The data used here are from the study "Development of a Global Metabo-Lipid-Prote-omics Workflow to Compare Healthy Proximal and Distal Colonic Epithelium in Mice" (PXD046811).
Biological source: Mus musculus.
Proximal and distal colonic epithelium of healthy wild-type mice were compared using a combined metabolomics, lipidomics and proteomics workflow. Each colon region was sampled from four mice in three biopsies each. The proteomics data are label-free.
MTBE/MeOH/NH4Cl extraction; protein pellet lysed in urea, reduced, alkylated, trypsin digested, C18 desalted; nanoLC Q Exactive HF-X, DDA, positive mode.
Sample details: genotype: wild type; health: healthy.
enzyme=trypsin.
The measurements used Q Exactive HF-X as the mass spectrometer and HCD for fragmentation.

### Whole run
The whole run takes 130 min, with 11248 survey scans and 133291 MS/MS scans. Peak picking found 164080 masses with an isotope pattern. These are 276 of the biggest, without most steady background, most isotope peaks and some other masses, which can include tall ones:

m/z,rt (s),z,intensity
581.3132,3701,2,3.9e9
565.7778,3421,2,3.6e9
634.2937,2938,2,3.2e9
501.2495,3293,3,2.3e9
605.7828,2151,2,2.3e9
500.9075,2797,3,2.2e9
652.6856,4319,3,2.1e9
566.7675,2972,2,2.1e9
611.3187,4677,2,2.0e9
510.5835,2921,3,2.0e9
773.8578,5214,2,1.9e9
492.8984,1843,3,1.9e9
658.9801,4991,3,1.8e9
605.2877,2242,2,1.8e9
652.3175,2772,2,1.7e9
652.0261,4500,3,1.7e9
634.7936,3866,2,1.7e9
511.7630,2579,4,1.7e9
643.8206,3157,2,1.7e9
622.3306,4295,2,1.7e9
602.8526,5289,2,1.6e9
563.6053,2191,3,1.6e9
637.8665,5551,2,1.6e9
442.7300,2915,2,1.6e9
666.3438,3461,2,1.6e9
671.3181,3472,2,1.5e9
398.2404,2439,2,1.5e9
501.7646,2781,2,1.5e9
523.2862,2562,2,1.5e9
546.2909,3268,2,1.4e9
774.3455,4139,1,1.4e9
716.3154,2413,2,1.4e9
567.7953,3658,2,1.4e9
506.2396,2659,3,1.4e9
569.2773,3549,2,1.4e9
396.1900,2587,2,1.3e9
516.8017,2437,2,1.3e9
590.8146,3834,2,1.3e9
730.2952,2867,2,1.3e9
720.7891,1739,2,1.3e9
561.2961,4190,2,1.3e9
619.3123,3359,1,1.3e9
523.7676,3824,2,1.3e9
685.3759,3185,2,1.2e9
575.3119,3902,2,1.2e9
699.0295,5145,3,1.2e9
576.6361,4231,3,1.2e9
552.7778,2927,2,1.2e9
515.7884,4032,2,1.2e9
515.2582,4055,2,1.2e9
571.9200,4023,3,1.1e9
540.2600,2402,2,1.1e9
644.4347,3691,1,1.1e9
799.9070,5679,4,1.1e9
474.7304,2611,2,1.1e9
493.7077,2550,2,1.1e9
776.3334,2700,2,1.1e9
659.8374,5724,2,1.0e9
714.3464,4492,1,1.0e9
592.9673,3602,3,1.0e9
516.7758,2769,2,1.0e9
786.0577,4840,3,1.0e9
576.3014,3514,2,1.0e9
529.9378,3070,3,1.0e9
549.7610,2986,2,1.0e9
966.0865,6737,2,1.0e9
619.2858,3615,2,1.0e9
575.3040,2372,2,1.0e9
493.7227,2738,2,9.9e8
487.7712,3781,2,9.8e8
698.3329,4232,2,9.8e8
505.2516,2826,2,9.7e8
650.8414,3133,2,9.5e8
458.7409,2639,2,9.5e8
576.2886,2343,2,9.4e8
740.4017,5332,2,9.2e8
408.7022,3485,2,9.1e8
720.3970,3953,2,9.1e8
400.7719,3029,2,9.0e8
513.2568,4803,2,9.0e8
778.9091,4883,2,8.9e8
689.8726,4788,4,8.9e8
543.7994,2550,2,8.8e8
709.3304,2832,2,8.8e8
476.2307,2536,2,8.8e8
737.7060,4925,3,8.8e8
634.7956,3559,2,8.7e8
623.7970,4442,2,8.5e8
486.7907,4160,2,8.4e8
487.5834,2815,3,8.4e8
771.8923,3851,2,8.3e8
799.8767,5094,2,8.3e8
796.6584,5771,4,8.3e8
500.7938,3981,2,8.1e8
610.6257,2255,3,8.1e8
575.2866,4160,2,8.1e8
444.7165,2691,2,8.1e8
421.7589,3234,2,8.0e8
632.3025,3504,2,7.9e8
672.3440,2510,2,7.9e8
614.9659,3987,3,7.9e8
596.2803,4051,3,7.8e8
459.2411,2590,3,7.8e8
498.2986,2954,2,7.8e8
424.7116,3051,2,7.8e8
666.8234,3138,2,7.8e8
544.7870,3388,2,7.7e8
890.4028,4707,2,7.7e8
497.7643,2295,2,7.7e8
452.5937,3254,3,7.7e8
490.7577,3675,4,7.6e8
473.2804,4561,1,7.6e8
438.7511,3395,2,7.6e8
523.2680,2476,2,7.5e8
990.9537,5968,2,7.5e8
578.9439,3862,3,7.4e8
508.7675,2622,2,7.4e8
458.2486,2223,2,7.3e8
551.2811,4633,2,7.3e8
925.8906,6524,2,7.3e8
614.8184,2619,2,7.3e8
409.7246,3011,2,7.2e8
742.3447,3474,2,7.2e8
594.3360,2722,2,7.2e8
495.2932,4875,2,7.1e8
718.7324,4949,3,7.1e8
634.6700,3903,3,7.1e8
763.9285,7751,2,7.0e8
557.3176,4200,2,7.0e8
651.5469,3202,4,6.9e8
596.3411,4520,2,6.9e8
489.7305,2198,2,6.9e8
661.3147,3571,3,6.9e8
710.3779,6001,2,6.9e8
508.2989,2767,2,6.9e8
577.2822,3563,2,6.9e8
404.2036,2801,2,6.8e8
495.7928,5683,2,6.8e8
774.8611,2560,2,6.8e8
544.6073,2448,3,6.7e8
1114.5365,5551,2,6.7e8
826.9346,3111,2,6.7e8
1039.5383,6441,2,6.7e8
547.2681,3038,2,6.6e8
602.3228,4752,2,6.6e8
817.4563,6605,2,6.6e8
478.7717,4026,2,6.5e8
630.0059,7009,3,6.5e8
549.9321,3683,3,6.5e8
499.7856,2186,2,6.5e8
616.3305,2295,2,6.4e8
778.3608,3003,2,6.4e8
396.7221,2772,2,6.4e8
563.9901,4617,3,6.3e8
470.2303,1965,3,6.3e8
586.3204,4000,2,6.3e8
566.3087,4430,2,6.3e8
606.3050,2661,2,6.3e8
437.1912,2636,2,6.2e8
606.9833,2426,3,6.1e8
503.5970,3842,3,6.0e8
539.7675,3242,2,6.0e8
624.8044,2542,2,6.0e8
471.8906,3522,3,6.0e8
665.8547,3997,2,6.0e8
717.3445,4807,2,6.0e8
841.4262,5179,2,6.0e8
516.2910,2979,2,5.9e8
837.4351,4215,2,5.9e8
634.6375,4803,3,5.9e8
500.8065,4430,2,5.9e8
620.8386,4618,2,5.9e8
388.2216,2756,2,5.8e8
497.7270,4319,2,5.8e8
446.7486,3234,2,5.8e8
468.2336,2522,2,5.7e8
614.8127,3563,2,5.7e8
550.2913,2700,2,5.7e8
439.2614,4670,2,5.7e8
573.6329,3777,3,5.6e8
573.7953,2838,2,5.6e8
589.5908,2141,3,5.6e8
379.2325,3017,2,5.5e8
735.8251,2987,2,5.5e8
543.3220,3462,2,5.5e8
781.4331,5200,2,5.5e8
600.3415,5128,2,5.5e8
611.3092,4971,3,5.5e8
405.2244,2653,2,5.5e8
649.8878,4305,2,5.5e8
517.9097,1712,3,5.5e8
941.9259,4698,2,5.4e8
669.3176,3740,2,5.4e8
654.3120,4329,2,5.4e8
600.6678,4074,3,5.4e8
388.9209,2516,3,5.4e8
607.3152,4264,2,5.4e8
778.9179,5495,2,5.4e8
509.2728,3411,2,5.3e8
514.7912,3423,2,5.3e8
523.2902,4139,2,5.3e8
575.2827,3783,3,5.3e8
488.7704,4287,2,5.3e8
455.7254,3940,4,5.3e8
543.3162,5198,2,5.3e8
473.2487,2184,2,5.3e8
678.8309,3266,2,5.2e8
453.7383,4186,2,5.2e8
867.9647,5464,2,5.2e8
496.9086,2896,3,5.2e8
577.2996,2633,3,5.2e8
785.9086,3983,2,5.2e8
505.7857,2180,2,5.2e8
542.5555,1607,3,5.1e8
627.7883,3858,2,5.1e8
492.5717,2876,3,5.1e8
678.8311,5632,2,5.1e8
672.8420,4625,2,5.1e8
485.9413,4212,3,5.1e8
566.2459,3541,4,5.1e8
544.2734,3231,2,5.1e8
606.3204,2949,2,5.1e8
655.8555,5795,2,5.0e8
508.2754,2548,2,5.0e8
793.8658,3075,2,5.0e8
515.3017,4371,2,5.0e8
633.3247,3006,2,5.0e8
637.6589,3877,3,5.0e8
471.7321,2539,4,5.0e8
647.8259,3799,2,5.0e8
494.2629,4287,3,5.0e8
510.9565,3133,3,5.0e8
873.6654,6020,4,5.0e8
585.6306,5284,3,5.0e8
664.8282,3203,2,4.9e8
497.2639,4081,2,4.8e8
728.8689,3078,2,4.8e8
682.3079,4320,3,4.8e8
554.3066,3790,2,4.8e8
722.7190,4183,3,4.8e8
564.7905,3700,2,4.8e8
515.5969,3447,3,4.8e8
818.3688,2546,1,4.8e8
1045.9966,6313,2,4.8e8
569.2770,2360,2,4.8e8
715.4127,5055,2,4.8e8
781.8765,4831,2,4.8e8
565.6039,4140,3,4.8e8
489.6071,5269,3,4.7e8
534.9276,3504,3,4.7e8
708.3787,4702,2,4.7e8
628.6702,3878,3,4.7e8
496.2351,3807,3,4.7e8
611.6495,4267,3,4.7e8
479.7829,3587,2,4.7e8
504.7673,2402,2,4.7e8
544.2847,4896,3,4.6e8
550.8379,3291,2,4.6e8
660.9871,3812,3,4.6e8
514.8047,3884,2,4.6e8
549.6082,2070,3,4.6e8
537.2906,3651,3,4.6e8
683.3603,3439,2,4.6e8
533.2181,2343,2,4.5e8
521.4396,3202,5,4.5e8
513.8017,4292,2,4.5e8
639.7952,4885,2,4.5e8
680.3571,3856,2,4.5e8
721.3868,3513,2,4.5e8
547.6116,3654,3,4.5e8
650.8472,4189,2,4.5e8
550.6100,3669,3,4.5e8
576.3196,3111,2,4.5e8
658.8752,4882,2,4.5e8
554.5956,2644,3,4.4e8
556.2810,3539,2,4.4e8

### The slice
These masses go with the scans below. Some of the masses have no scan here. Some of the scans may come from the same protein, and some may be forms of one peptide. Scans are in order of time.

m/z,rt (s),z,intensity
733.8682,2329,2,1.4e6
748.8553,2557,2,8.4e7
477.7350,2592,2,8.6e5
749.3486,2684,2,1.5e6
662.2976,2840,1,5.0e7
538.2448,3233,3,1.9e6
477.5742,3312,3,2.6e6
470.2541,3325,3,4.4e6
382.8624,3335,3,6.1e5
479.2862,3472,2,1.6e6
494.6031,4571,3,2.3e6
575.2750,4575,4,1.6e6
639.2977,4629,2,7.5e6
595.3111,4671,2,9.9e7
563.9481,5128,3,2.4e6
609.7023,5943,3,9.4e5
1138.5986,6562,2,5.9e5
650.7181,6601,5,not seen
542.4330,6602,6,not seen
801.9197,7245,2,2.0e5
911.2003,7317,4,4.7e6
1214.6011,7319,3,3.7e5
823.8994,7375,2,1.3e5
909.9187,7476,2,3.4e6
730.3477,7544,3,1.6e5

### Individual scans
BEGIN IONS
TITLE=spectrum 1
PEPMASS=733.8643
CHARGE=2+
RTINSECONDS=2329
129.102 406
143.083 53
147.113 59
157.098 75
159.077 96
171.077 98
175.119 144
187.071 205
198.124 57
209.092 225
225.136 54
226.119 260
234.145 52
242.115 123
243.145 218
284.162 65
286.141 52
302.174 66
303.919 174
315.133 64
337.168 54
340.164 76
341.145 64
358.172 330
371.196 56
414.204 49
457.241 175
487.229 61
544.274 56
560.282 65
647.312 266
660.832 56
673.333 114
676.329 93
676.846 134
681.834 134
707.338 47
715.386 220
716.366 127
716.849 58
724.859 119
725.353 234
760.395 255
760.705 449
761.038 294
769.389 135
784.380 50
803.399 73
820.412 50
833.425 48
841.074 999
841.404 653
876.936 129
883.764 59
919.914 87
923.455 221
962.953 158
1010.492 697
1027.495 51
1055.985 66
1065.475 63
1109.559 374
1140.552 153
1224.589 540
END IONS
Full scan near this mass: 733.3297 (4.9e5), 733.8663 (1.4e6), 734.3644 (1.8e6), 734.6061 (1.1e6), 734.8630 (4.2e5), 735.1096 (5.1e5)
Peak labels: y1 = 175.119, y4 = 560.282, y5 = 647.312, y6 = 760.395, y7 = 923.455, y8 = 1010.492, y9 = 1109.559, y10 = 1224.589, y11^2+ = 676.846, b2 = 243.145, b3 = 358.172, b4 = 457.241, b5 = 544.274, b6 = 707.338, b2-H2O = 225.136, b2-NH3 = 226.119, b3-H2O = 340.164, b3-NH3 = 341.145, b7-NH3 = 803.399, parent-H2O^2+ = 724.859, parent-NH3^2+ = 725.353
Candidates: {"NKDVSYLSQQER": "almost certain, 99%"}
Protein: NXPE family member 4 (Nxpe4, Q52KP5)

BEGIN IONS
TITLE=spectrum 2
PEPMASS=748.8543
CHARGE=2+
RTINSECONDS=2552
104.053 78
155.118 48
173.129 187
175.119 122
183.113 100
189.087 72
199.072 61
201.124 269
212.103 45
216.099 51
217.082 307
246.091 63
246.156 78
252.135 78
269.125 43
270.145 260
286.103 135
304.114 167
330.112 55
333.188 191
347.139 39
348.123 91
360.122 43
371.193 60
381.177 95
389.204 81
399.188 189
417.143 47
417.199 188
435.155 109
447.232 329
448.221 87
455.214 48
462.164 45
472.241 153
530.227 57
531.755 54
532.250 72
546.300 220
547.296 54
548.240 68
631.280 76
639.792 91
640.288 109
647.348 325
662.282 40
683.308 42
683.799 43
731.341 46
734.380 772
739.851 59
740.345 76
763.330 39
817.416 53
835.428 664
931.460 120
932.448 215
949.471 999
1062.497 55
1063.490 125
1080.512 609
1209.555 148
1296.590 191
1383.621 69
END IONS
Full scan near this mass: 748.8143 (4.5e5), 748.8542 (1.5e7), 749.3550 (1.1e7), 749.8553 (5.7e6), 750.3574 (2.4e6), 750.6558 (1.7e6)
Peak labels: y1 = 175.119, y2 = 246.156, y3 = 333.188, y4 = 447.232, y5 = 546.300, y6 = 647.348, y7 = 734.380, y8 = 835.428, y9 = 949.471, y10 = 1080.512, y11 = 1209.555, y12 = 1296.590, y13 = 1383.621, b2 = 201.124, b4 = 417.199, b5 = 548.240, b6 = 662.282, b7 = 763.330, y8-H2O = 817.416, y9-H2O = 931.460, y9-NH3 = 932.448, y10-H2O = 1062.497, y10-NH3 = 1063.490, y10-H2O^2+ = 531.755, y10-NH3^2+ = 532.250, y12-H2O^2+ = 639.792, y12-NH3^2+ = 640.288, y13-H2O^2+ = 683.308, y13-NH3^2+ = 683.799, b2-H2O = 183.113, b3-H2O = 270.145, b4-H2O = 399.188, b5-H2O = 530.227, a2 = 173.129, a4 = 389.204, parent-H2O^2+ = 739.851, parent-NH3^2+ = 740.345, int TS = 189.087, int SE-H2O = 199.072, int NT = 216.099, int SE = 217.082, int MN = 246.091, int SSE-H2O = 286.103, int SSE = 304.114, int SEM-H2O = 330.112, int MNT = 347.139, int SEM = 348.123, int SSEM = 435.155, int SEMN = 462.164, imm(M) = 104.053
Candidates: {"LSSEMNTSTVNSAR": "almost certain, 99%"}
Protein: Lamin-B1 (Lmnb1, P14733)

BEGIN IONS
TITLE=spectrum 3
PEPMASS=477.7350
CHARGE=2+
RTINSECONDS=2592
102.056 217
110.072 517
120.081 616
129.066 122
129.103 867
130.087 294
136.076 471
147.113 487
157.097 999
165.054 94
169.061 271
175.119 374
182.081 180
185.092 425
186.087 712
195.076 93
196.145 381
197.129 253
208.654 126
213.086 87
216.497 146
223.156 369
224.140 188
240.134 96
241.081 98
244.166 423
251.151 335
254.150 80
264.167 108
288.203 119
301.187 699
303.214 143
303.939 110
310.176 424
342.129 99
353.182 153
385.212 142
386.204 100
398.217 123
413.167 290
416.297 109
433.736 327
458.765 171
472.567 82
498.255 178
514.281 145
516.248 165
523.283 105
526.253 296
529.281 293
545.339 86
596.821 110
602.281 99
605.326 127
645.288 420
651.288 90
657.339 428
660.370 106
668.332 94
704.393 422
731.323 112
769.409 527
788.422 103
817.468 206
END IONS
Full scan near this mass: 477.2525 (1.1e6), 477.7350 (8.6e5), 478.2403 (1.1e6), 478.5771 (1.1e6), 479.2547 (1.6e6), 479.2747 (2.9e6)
Peak labels: y1 = 147.113, y2 = 310.176, y4 = 602.281, b3 = 353.182, b4 = 516.248, b5 = 645.288, y1-H2O = 129.103, y1-NH3 = 130.087, b2-H2O = 224.140, imm(E) = 102.056, imm(Y) = 136.076
Candidates: {"QIE[-18.0106]YEYK": "about even, 60%", "QIEYE[-18.0106]YK": "less likely, 15%"}
Localization is not certain.
Protein: Lamin-B1 (Lmnb1, P14733), if the peptide is right

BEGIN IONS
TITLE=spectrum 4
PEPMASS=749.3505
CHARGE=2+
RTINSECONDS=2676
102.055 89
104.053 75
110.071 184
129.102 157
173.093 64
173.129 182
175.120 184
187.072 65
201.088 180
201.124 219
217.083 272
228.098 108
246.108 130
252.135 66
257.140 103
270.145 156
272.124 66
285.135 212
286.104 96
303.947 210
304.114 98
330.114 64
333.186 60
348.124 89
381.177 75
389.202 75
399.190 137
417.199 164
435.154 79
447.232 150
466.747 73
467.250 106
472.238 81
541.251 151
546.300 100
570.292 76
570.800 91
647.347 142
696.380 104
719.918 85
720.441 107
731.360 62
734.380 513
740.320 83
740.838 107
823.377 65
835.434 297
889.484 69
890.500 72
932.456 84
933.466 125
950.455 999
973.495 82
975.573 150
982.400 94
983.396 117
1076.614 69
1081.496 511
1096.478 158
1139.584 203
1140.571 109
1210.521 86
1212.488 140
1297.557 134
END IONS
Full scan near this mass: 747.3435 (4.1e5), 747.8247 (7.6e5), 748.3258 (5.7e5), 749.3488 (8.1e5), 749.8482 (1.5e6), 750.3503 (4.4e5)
Against scan 2, the neutral mass is about 0.99 Da heavier. Recurring here: scan 2's b4, y1, y3, y4, y5, y6, y7 and y8. Moved by the same mass: scan 2's y9 to 950.455, y10 to 1081.496.
Peak labels: y1 = 175.120, y3 = 333.186, y4 = 447.232, y5 = 546.300, y6 = 647.347, y7 = 734.380, y8 = 835.434, y9 = 950.455, y10 = 1081.496, y10^2+ = 541.251, b2 = 201.124, b4 = 417.199, b3-H2O = 270.145, b4-H2O = 399.190, a2 = 173.129, a4 = 389.202, parent-NH3^2+ = 740.838, int SE = 217.083, int SSE-H2O = 286.104, int SSE = 304.114, int SEM-H2O = 330.114, int SEM = 348.124, int SSEM = 435.154, imm(E) = 102.055, imm(M) = 104.053
Candidates: {"LSSEMN[+0.9840]TSTVNSAR": "almost certain, 99%"}
Protein: Lamin-B1 (Lmnb1, P14733)

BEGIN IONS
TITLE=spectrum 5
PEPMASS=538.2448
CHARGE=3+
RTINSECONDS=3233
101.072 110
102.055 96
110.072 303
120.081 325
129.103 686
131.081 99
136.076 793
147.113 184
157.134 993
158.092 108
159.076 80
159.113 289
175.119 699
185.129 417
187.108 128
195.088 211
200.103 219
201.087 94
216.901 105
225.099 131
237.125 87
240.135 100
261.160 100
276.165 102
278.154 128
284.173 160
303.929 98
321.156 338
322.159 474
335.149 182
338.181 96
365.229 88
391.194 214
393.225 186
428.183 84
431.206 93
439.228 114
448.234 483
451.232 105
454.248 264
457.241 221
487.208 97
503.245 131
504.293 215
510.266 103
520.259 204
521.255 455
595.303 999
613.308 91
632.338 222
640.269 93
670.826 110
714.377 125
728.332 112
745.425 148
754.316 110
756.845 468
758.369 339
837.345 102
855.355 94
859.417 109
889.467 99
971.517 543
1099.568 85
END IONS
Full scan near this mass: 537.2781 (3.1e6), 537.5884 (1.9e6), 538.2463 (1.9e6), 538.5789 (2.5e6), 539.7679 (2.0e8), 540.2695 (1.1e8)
Peak labels: y1 = 175.119, y2 = 335.149, y3 = 448.234, y4 = 595.303, y5 = 758.369, y6 = 859.417, b2 = 195.088, b6 = 640.269, b7 = 754.316, b8 = 855.355, b8^2+ = 428.183, y1-NH3 = 158.092, y3-NH3 = 431.206, b8-H2O = 837.345, imm(Q) = 101.072, imm(H) = 110.072, imm(F) = 120.081, imm(Y) = 136.076
Candidates: {"GHTQDTNTYFLC[+57.0215]R": "almost certain, 99%"}
Protein: FAD synthase (Flad1, Q8R123)

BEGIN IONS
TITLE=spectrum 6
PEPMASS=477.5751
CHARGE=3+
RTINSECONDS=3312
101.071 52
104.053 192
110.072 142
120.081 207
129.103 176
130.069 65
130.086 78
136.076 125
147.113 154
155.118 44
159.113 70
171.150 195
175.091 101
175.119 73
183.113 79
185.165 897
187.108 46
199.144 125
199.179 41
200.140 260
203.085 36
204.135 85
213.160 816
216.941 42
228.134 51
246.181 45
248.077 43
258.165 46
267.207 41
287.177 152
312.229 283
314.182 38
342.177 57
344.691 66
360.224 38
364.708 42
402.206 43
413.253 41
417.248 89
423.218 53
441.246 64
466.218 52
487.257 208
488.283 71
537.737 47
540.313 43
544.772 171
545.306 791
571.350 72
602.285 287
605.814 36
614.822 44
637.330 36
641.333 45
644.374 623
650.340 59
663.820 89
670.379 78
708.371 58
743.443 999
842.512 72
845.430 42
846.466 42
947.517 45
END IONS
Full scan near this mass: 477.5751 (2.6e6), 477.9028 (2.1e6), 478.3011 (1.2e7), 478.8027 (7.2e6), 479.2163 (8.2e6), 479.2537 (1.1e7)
Peak labels: y1 = 147.113, y2 = 246.181, y5 = 571.350, y7 = 846.466, y8 = 947.517, y11^2+ = 614.822, y12^2+ = 650.340, b2 = 203.085, y1-H2O = 129.103, y1-NH3 = 130.086, y11-H2O^2+ = 605.814, y12-H2O^2+ = 641.333, a2 = 175.091, imm(Q) = 101.071, imm(M) = 104.053, imm(H) = 110.072, imm(F) = 120.081
Candidates: {"MASGHTFQPDLVK": "highly likely, 90%"}
Protein: Acetoacetyl-CoA synthetase (Aacs, Q9D2R0)
Looks chimeric with: LVVVGAGGVGK, charge 2, m/z 478.30; its peaks: y2 = 204.135, b2 = 213.160, b3 = 312.229, y4 = 360.224, y5 = 417.248, y6 = 488.283, y7 = 545.306, y8 = 644.374, y9 = 743.443, y10 = 842.512

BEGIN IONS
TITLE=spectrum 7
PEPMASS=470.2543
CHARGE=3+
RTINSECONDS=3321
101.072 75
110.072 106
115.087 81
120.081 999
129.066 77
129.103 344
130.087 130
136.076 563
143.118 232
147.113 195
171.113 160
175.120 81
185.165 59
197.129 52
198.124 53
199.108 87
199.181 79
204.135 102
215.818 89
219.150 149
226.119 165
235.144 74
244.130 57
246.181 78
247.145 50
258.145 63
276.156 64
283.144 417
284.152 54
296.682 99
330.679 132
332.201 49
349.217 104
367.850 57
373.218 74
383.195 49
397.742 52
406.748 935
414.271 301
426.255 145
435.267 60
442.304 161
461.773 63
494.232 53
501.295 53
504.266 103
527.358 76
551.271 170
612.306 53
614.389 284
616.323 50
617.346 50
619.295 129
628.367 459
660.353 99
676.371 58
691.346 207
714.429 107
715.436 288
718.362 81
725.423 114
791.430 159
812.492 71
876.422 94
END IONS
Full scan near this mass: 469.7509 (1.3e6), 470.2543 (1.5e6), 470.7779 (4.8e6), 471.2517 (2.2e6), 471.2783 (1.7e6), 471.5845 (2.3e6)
Peak labels: y1 = 147.113, y2 = 276.156, y4 = 504.266, y5 = 619.295, y6 = 718.362, y1-H2O = 129.103, y1-NH3 = 130.087, y2-H2O = 258.145, imm(Q) = 101.072, imm(H) = 110.072
Candidates: {"LQHQLAVDLDEK": "highly likely, 90%"}
Protein: NXPE family member 4 (Nxpe4, Q52KP5)
Looks chimeric with: AGPTSLPLGK, charge 2, m/z 470.78; its peaks: b2 = 129.066, y2 = 204.135, b3 = 226.119, y4 = 414.271, y5 = 527.358, y6 = 614.389, y7 = 715.436, y8 = 812.492

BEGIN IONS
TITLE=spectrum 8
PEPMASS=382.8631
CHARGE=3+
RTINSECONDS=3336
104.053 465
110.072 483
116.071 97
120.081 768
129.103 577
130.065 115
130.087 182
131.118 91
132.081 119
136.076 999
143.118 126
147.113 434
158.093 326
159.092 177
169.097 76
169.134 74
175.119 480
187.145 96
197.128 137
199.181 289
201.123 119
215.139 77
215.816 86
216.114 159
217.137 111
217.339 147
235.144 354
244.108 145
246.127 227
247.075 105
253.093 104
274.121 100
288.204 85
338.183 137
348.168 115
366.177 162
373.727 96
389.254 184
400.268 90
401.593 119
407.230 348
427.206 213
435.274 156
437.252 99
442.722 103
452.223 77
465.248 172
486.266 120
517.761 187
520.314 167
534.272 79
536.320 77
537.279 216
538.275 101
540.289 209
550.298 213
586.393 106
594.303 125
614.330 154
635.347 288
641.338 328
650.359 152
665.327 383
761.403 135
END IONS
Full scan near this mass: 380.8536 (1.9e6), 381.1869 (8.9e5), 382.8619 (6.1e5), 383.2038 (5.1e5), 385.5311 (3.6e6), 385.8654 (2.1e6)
Peak labels: y1 = 175.119, y2 = 338.183, y3 = 437.252, b2 = 253.093, b3 = 366.177, b4 = 465.248, y1-NH3 = 158.093, y4-NH3 = 534.272, b3-H2O = 348.168, imm(M) = 104.053, imm(H) = 110.072, imm(Y) = 136.076
Candidates: {"HDLVMNVYR": "highly likely, 90%", "YVGWTLHDR": "less likely, 10%"}
The evidence is split between these peptides.
Protein: Fatty acid synthase (Fasn, P19096)

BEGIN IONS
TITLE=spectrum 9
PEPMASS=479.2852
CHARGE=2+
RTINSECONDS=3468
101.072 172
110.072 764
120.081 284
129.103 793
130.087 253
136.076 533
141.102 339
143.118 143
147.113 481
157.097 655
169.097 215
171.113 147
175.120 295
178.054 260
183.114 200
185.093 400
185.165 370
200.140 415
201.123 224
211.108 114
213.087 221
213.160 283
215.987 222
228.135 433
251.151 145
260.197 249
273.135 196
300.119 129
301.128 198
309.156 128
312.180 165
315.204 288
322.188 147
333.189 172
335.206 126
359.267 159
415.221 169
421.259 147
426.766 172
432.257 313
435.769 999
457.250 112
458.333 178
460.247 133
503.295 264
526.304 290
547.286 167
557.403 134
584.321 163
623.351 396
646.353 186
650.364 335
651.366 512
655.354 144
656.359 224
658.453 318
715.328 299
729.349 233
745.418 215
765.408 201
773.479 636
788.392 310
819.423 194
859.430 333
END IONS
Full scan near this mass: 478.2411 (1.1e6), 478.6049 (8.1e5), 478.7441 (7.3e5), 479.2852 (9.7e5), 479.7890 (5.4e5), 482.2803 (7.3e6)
Peak labels: y1 = 147.113, y2 = 260.197, y3 = 359.267, y4 = 458.333, y5 = 557.403, y6 = 658.453, y7 = 773.479, y8^2+ = 435.769, b2 = 185.093, b3 = 300.119, y1-H2O = 129.103, y1-NH3 = 130.087, y8-H2O^2+ = 426.766, a2 = 157.097, int DTVV = 415.221
Candidates: {"SPDTVVVLK": "almost certain, 99%"}
Protein: NXPE family member 4 (Nxpe4, Q52KP5)

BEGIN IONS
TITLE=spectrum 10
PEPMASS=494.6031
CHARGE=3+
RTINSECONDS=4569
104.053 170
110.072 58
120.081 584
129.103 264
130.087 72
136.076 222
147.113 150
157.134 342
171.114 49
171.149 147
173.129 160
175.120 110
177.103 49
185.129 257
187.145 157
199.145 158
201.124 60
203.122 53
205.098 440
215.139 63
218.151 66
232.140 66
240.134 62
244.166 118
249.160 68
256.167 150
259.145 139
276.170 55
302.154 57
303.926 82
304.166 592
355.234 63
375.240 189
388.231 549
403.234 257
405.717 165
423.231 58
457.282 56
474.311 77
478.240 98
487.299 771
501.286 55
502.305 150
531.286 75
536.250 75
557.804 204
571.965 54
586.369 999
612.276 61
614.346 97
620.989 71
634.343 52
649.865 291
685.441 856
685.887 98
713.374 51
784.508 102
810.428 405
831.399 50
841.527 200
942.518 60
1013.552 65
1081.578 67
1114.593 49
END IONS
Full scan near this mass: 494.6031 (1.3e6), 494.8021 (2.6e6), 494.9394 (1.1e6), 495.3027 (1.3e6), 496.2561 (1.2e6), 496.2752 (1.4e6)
Peak labels: y1 = 147.113, y6 = 713.374, y7 = 810.428, y7^2+ = 405.717, y10 = 1081.578, b2 = 171.114, b3 = 302.154, y1-H2O = 129.103, y1-NH3 = 130.087, imm(M) = 104.053, imm(H) = 110.072
Candidates: {"LGMVSAIPSGHVWK": "highly likely, 90%"}
Protein: NXPE family member 4 (Nxpe4, Q52KP5)
Looks chimeric with: FGVVVVGVGR, charge 2, m/z 494.80; its peaks: y1 = 175.120, b2 = 205.098, y2 = 232.140, b3 = 304.166, y4 = 388.231, b4 = 403.234, y5 = 487.299, b5 = 502.305, y6 = 586.369, y7 = 685.441, y8 = 784.508, y9 = 841.527

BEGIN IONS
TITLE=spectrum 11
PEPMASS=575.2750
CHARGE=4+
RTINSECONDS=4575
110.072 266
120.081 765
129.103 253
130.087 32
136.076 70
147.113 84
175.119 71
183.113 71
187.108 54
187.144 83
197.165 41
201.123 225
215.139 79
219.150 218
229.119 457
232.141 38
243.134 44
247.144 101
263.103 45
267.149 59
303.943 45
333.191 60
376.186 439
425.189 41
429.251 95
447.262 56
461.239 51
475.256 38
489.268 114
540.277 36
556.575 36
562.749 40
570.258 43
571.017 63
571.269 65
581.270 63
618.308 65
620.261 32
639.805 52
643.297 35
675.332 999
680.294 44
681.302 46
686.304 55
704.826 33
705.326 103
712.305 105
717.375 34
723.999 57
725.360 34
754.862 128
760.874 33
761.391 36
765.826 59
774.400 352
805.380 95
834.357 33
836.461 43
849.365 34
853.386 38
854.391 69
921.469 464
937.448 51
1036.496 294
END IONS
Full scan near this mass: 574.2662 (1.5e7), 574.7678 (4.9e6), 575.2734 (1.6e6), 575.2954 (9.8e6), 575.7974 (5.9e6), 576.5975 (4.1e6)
Peak labels: y1 = 175.119, y4 = 581.270, y5 = 712.305, y6 = 849.365, y6^2+ = 425.189, y9^2+ = 562.749, y10^2+ = 620.261, y12^2+ = 765.826, y13^2+ = 834.357, y13^3+ = 556.575, y15^3+ = 643.297, y16^3+ = 686.304, y17^3+ = 723.999, b12^2+ = 725.360, parent-NH3^4+ = 571.017, imm(H) = 110.072, imm(F) = 120.081, imm(Y) = 136.076, parent-NH3^4+ iso1 = 571.269
Candidates: {"KIELFHYQDGAFHMQYDR": "almost certain, 99%"}
Protein: Protein disulfide-isomerase A5 (Pdia5, Q921X9)
Looks chimeric with: IDFVGELNDK, charge 2, m/z 575.29; its peaks: y1 = 147.113, b2 = 229.119, b3 = 376.186, b4 = 475.256, y4 = 489.268, y5 = 618.308, y6 = 675.332, b7 = 774.400, y8 = 921.469, y9 = 1036.496

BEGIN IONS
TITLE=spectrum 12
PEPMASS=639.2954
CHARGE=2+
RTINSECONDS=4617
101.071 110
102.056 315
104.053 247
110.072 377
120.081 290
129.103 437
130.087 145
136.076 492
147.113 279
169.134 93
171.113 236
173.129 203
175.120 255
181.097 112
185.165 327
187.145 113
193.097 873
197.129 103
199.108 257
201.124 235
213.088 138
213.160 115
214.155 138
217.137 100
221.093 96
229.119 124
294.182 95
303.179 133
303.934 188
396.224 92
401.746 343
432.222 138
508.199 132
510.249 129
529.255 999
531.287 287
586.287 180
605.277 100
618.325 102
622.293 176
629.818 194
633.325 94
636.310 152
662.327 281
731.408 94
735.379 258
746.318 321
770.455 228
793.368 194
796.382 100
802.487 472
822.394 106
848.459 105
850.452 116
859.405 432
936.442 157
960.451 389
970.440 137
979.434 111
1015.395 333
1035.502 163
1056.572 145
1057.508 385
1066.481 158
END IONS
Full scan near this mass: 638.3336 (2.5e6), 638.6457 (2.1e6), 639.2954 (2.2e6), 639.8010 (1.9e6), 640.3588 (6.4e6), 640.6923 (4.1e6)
Peak labels: y1 = 147.113, y4 = 586.287, y5 = 746.318, y6 = 859.405, y7 = 960.451, y8 = 1057.508, y8^2+ = 529.255, b2 = 221.093, y1-H2O = 129.103, y1-NH3 = 130.087, a2 = 193.097, imm(E) = 102.056, imm(F) = 120.081, imm(Y) = 136.076
Candidates: {"GYPTIC[+57.0215]YFEK": "almost certain, 98%"}
Protein: Protein disulfide-isomerase A5 (Pdia5, Q921X9)
Looks chimeric with: EGHQVALLSGEMMVEQR, charge 3, m/z 638.64; its peaks: y1 = 175.120, y2 = 303.179, y3 = 432.222, y4 = 531.287, b6 = 622.293, y5 = 662.327, b7 = 735.379, y6 = 793.368, b8 = 848.459, y8 = 979.434

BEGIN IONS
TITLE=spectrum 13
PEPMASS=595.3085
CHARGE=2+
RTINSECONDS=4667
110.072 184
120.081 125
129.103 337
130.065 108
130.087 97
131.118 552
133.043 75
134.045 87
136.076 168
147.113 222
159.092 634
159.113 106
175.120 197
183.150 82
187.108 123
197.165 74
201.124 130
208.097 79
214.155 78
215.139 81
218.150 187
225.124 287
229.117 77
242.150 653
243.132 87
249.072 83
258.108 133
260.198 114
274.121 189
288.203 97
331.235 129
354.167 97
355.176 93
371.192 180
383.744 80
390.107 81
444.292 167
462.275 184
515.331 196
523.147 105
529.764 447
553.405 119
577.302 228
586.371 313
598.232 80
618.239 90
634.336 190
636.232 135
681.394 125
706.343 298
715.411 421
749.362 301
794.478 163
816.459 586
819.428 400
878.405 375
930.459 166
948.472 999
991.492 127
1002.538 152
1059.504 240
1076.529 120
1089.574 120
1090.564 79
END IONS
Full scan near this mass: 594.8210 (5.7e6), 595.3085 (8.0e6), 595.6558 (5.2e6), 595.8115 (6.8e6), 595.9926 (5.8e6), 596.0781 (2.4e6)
Peak labels: y1 = 147.113, y2 = 218.150, y3 = 331.235, y4 = 462.275, y5 = 577.302, y6 = 706.343, y7 = 819.428, y8 = 948.472, y9 = 1076.529, b2 = 242.150, b3 = 371.192, y1-H2O = 129.103, y1-NH3 = 130.087, y2-NH3 = 201.124, y8-H2O = 930.459, y9-NH3 = 1059.504, y9-H2O^2+ = 529.764, b2-NH3 = 225.124, b3-NH3 = 354.167, a2 = 214.155
Candidates: {"IQELEDMLAK": "almost certain, 99%"}
Protein: Lamin-B1 (Lmnb1, P14733)
Looks chimeric with: VSWTEAAGVIR, charge 2, m/z 594.82; its peaks: y1 = 175.120, b2 = 187.108, y2 = 288.203, y4 = 444.292, y5 = 515.331, y6 = 586.371, y7 = 715.411, y8 = 816.459, y9 = 1002.538, y10 = 1089.574

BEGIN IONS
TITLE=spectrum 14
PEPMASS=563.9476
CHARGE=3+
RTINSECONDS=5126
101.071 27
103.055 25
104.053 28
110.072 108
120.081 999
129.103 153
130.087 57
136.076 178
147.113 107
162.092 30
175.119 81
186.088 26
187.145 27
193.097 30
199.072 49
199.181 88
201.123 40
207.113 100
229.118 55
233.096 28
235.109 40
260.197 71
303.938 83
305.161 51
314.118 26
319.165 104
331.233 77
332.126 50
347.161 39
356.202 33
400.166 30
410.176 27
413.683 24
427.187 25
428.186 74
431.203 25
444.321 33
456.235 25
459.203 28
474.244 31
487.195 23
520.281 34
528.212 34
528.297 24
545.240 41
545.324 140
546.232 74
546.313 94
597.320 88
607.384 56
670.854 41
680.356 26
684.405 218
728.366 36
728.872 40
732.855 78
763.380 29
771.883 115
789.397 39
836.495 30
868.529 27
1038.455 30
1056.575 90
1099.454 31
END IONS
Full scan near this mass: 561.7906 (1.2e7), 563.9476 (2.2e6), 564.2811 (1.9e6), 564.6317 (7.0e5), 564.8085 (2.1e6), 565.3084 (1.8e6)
Peak labels: y1 = 147.113, y2 = 260.197, y3 = 331.233, y4 = 444.321, y5 = 607.384, y7 = 836.495, y9 = 1056.575, y10^2+ = 597.320, y11^2+ = 670.854, y12^2+ = 728.366, y13^2+ = 771.883, b2 = 235.109, y1-H2O = 129.103, y1-NH3 = 130.087, y9-NH3^2+ = 520.281, y13-NH3^2+ = 763.380, b3-H2O = 332.126, a2 = 207.113, int HGYT = 459.203, int SDFH = 487.195, imm(Q) = 101.071, imm(H) = 110.072, imm(F) = 120.081, imm(Y) = 136.076, y12^2+ iso1 = 728.872
Candidates: {"FSDFHGYTQYLALK": "almost certain, 99%"}
Protein: NXPE family member 4 (Nxpe4, Q52KP5)

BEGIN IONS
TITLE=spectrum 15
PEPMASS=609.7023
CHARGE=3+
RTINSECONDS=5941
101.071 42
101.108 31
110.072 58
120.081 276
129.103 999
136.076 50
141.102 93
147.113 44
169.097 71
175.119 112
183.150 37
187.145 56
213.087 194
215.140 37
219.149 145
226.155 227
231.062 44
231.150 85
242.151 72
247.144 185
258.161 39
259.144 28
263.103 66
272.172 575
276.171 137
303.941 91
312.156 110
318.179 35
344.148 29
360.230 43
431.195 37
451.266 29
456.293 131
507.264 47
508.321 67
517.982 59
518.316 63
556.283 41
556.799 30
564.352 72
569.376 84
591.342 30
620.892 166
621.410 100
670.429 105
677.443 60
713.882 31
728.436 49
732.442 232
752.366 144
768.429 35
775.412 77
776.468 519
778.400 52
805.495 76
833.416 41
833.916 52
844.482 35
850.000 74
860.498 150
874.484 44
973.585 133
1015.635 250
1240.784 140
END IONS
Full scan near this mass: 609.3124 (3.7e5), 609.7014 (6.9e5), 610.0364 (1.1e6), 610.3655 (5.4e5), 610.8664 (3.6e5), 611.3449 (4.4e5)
Peak labels: y1 = 175.119, y3 = 451.266, y4 = 564.352, y5 = 677.443, y6 = 805.495, y8 = 1015.635, y8^2+ = 508.321, y10 = 1240.784, y10^2+ = 620.892, y11^2+ = 670.429, y13^2+ = 776.468, y13^3+ = 517.982, y14^2+ = 850.000, b2 = 276.171, b2-H2O = 258.161, b2-NH3 = 259.144, a1 = 101.108, int PDV = 312.156, int PLQILY = 728.436, imm(Q) = 101.071, imm(F) = 120.081, imm(Y) = 136.076, y13^3+ iso1 = 518.316
Candidates: {"KFPDVPKPLQILYIR": "almost certain, 99%"}
Protein: FAD synthase (Flad1, Q8R123)
Looks chimeric with: VFLQYLPAIR, charge 2, m/z 610.37; its peaks: b2 = 247.144, b3 = 360.230, y4 = 456.293, y5 = 569.376, y6 = 732.442, y7 = 860.498, y8 = 973.585

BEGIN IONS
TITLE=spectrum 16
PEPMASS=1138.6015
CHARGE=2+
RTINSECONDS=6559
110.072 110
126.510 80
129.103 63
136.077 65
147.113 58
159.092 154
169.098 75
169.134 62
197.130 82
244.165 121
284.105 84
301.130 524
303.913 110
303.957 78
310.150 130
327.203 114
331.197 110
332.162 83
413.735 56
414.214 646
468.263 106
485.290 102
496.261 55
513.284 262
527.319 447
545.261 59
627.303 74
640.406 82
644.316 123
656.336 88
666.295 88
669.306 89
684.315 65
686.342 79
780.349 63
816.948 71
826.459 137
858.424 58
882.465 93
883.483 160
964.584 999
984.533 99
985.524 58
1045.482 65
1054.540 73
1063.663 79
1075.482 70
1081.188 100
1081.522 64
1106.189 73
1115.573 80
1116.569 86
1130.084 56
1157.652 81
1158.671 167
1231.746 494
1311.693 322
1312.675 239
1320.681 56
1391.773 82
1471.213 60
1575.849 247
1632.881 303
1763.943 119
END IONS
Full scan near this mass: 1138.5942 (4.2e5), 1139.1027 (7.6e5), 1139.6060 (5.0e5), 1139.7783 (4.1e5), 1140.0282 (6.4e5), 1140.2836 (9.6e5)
Peak labels: y1 = 147.113, y2 = 244.165, y3 = 331.197, y5 = 527.319, y6 = 640.406, y9 = 964.584, y10 = 1063.663, y12 = 1231.746, y13 = 1391.773, y15 = 1575.849, y16 = 1632.881, y16^2+ = 816.948, y17 = 1763.943, y17^2+ = 882.465, b2 = 301.130, b3 = 414.214, b4 = 513.284, b5 = 644.316, y1-H2O = 129.103, b2-NH3 = 284.105, b4-NH3 = 496.261, b5-NH3 = 627.303, b6-NH3 = 684.315, a4 = 485.290, parent-NH3^2+ = 1130.084, int PA = 169.098, int VP-CO = 169.134, int VP = 197.130, int NLV = 327.203, imm(W) = 159.092
Candidates: {"WNLVMGPSC[+57.0215]PAVPLNLPVSPK": "almost certain, 99%"}
Protein: NXPE family member 4 (Nxpe4, Q52KP5)

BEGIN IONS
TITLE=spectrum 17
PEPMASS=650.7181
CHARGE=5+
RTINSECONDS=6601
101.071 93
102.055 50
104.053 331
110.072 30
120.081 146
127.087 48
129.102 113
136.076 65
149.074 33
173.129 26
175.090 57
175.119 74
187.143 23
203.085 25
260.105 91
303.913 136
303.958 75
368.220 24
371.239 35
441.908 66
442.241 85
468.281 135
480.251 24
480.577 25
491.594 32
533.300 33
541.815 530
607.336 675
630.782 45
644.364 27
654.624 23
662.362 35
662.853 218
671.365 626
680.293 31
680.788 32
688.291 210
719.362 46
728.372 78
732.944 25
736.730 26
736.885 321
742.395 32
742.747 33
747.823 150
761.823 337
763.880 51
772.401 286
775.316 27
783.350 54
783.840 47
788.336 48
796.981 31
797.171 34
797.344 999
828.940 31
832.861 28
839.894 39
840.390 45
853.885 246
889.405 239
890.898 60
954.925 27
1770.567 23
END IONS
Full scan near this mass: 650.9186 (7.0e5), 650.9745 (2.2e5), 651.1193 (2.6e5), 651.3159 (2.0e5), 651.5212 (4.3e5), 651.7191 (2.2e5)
Peak labels: y1 = 175.119, y3 = 371.239, y6^2+ = 368.220, y8^2+ = 468.281, y9^2+ = 541.815, y10^2+ = 607.336, y11^2+ = 671.365, y12^2+ = 736.885, y12^3+ = 491.594, y13^2+ = 772.401, y14^2+ = 828.940, b10^2+ = 630.782, b11^2+ = 688.291, b12^2+ = 761.823, b13^2+ = 797.344, b14^2+ = 853.885, b15^2+ = 889.405, b16^2+ = 954.925, y9-NH3^2+ = 533.300, y11-H2O^2+ = 662.362, y11-NH3^2+ = 662.853, y12-NH3^2+ = 728.372, b13-H2O^2+ = 788.336, int AM-CO = 175.090, int AM = 203.085, int MQ = 260.105, imm(Q) = 101.071, imm(E) = 102.055, imm(M) = 104.053, imm(H) = 110.072, imm(F) = 120.081
Candidates: {"SFC[+57.0215]HFTTHLEDFAIAMQMFSLAHRPVR": "almost certain, 99%"}
Protein: Calcium uptake protein 2, mitochondrial (Micu2, Q8CD10)

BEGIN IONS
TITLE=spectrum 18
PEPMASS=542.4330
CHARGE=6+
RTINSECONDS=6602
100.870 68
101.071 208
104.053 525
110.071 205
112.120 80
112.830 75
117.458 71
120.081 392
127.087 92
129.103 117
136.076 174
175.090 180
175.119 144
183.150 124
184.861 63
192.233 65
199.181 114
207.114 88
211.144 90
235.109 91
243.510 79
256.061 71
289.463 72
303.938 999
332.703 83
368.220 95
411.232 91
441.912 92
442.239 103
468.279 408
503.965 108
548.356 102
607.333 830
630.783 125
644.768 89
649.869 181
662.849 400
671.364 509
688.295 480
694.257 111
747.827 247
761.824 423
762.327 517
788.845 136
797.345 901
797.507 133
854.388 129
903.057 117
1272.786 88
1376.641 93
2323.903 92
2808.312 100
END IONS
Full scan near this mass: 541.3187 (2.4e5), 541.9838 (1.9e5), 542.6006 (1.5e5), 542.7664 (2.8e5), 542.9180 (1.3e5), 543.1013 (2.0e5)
Same neutral mass as scan 17, in a different charge state and at about the same time. Recurring here: that scan's b11^2+, b12^2+, b13^2+, y1, y6^2+, y8^2+, y10^2+ and y11^2+.
Peak labels: y1 = 175.119, y5^2+ = 332.703, y6^2+ = 368.220, y8^2+ = 468.279, y10^2+ = 607.333, y11^2+ = 671.364, b2 = 235.109, b10^2+ = 630.783, b11^2+ = 688.295, b12^2+ = 761.824, b13^2+ = 797.345, y11-NH3^2+ = 662.849, a2 = 207.114, imm(Q) = 101.071, imm(M) = 104.053, imm(H) = 110.071, imm(F) = 120.081, b12^2+ iso1 = 762.327
Candidates: {"SFC[+57.0215]HFTTHLEDFAIAMQMFSLAHRPVR": "highly likely, 90%"}
Protein: Calcium uptake protein 2, mitochondrial (Micu2, Q8CD10)

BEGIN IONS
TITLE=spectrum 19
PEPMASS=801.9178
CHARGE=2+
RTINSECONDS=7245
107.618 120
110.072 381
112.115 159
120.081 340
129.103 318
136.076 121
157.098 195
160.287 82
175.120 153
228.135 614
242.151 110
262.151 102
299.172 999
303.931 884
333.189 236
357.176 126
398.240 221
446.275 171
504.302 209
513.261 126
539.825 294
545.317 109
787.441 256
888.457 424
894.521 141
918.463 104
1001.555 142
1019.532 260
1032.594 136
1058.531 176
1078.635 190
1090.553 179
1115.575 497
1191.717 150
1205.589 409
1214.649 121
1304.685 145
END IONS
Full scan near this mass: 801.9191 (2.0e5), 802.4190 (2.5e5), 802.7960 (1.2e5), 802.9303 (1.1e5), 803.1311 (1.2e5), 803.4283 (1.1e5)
Peak labels: y1 = 175.120, y10 = 1205.589, b3 = 228.135, b4 = 299.172, b5 = 398.240, b8 = 787.441, b11 = 1115.575, imm(F) = 120.081
Candidates: {"LGGAVLFEDRGTPDR": "highly likely, 90%"}
Protein: Homeobox protein Mohawk (Mkx, Q8BIA3)
Looks chimeric with: GRLPQLSAAIALVGGISQQLQER, charge 3, m/z 802.46; its peaks: y7 = 888.457, b9 = 894.521, b11 = 1078.635, b12 = 1191.717, y11 = 1214.649

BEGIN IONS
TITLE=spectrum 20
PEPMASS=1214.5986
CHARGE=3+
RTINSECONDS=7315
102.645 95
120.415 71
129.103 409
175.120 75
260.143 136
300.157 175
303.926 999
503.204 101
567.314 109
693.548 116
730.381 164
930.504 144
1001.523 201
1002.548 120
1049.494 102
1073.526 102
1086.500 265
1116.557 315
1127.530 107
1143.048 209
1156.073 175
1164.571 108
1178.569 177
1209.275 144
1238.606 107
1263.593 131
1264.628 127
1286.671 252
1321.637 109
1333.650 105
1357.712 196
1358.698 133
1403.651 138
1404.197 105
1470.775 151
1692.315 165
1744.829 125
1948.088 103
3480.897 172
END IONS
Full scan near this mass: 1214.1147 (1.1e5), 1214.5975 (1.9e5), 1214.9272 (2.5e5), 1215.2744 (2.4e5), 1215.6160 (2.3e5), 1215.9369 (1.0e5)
Peak labels: y1 = 175.120, y7 = 730.381, y9 = 930.504, y10 = 1001.523, y11 = 1116.557, y13 = 1286.671, y14 = 1357.712, y15 = 1470.775, b2 = 260.143, b21^2+ = 1086.500, b22^2+ = 1143.048, b23^2+ = 1178.569, b25^2+ = 1263.593, y6-NH3^2+ = 300.157
Candidates: {"MKPEFESAAEVLHGDAESSGVLAAVDATVNEALAGR": "highly likely, 90%"}
Protein: Protein disulfide-isomerase A5 (Pdia5, Q921X9)

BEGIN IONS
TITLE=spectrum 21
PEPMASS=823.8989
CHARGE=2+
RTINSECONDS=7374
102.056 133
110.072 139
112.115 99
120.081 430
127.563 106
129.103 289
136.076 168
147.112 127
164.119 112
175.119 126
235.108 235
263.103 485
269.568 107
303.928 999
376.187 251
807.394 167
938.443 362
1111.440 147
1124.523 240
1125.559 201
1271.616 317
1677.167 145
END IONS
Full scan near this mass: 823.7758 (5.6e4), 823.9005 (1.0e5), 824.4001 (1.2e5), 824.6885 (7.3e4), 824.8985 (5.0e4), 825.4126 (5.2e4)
Peak labels: y1 = 175.119, y6 = 807.394, y7 = 938.443, y10 = 1271.616, b2 = 263.103, b3 = 376.187, a2 = 235.108, imm(E) = 102.056, imm(F) = 120.081
Candidates: {"DFLFSVMFEQVER": "almost certain, 99%"}
Protein: Calcium uptake protein 2, mitochondrial (Micu2, Q8CD10)

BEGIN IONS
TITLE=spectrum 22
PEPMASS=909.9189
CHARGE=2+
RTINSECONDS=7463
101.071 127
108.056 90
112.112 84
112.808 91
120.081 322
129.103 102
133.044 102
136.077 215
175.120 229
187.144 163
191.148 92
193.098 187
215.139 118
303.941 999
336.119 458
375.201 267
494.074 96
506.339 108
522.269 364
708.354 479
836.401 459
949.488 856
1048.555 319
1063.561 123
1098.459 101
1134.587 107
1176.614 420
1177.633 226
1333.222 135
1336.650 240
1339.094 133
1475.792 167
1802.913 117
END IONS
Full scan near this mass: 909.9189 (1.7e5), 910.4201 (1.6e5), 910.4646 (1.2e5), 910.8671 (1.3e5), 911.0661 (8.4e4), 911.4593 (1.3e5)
Peak labels: y1 = 175.120, y3 = 375.201, y4 = 522.269, y5 = 708.354, y6 = 836.401, y7 = 949.488, y8 = 1048.555, y9 = 1176.614, y10 = 1336.650, b3 = 336.119, a2 = 193.098, imm(Q) = 101.071, imm(F) = 120.081, imm(C(cam)) = 133.044, imm(Y) = 136.077
Candidates: {"GYDFC[+57.0215]QVLQWFAER": "almost certain, 99%"}
Protein: EH domain-containing protein 4 (Ehd4, Q9EQP2)

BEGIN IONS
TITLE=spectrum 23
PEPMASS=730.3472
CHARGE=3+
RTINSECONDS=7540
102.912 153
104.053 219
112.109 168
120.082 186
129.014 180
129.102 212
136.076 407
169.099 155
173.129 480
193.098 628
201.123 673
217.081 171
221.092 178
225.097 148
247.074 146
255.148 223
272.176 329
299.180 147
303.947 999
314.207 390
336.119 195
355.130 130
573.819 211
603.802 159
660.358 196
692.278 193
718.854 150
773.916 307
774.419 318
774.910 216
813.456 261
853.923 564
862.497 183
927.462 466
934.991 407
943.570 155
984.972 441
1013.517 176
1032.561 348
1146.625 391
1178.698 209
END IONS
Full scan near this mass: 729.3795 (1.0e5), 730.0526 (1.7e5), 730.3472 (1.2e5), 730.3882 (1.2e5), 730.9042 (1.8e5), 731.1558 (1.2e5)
Peak labels: y9^2+ = 603.802, y10^2+ = 660.358, y12^2+ = 773.916, y13^2+ = 853.923, y14^2+ = 927.462, y15^2+ = 984.972, b2 = 221.092, b3 = 336.119, a2 = 193.098, imm(F) = 120.082, imm(Y) = 136.076, y12^2+ iso1 = 774.419
Candidates: {"GYDFC[+57.0215]QVLQWFAERVDR": "highly likely, 90%"}
Protein: EH domain-containing protein 4 (Ehd4, Q9EQP2)

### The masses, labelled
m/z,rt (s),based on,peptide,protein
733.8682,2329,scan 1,NKDVSYLSQQER,Nxpe4
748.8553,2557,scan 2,LSSEMNTSTVNSAR,Lmnb1
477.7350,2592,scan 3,QIE[-18.0106]YEYK (uncertain),"Lmnb1, if the peptide is right"
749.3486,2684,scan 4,LSSEMN[+0.9840]TSTVNSAR,Lmnb1
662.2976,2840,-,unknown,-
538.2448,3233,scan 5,GHTQDTNTYFLC[+57.0215]R,Flad1
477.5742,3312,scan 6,MASGHTFQPDLVK,Aacs
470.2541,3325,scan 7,LQHQLAVDLDEK,Nxpe4
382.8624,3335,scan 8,HDLVMNVYR,Fasn
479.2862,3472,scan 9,SPDTVVVLK,Nxpe4
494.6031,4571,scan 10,LGMVSAIPSGHVWK,Nxpe4
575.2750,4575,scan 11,KIELFHYQDGAFHMQYDR,Pdia5
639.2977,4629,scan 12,GYPTIC[+57.0215]YFEK,Pdia5
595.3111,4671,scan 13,IQELEDMLAK,Lmnb1
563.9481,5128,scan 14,FSDFHGYTQYLALK,Nxpe4
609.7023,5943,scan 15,KFPDVPKPLQILYIR,Flad1
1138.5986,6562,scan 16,WNLVMGPSC[+57.0215]PAVPLNLPVSPK,Nxpe4
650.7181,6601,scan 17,SFC[+57.0215]HFTTHLEDFAIAMQMFSLAHRPVR,Micu2
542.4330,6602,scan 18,SFC[+57.0215]HFTTHLEDFAIAMQMFSLAHRPVR,Micu2
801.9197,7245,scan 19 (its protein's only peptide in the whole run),LGGAVLFEDRGTPDR,Mkx (rests on one peptide)
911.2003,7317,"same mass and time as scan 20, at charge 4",MKPEFESAAEVLHGDAESSGVLAAVDATVNEALAGR,Pdia5
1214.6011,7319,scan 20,MKPEFESAAEVLHGDAESSGVLAAVDATVNEALAGR,Pdia5
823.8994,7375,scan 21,DFLFSVMFEQVER,Micu2
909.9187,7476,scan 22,GYDFC[+57.0215]QVLQWFAER,Ehd4
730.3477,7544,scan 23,GYDFC[+57.0215]QVLQWFAERVDR,Ehd4

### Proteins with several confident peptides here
- Scans 1, 7, 9, 10, 14 and 16: 6 peptides of NXPE family member 4 (Nxpe4, Q52KP5). These scans cover residues 45-65, 260-271, 308-321, 378-389, 464-472 and 486-499 of its 543 residues.
- Scans 2, 4 and 13: 2 peptides of Lamin-B1 (Lmnb1, P14733). These scans cover residues 278-291 and 322-331 of its 588 residues. Scan 3 may belong here too.
- Scans 5 and 15: 2 peptides of FAD synthase (Flad1, Q8R123). These scans cover residues 30-42 and 328-342 of its 492 residues.
- Scans 11, 12 and 20: 3 peptides of Protein disulfide-isomerase A5 (Pdia5, Q921X9). These scans cover residues 105-122, 224-233 and 309-344 of its 517 residues.
- Scans 17, 18 and 21: 2 peptides of Calcium uptake protein 2, mitochondrial (Micu2, Q8CD10). These scans cover residues 105-117 and 317-343 of its 432 residues.
- Scans 22 and 23: 2 peptides of EH domain-containing protein 4 (Ehd4, Q9EQP2). These scans cover residues 171-187 of its 541 residues.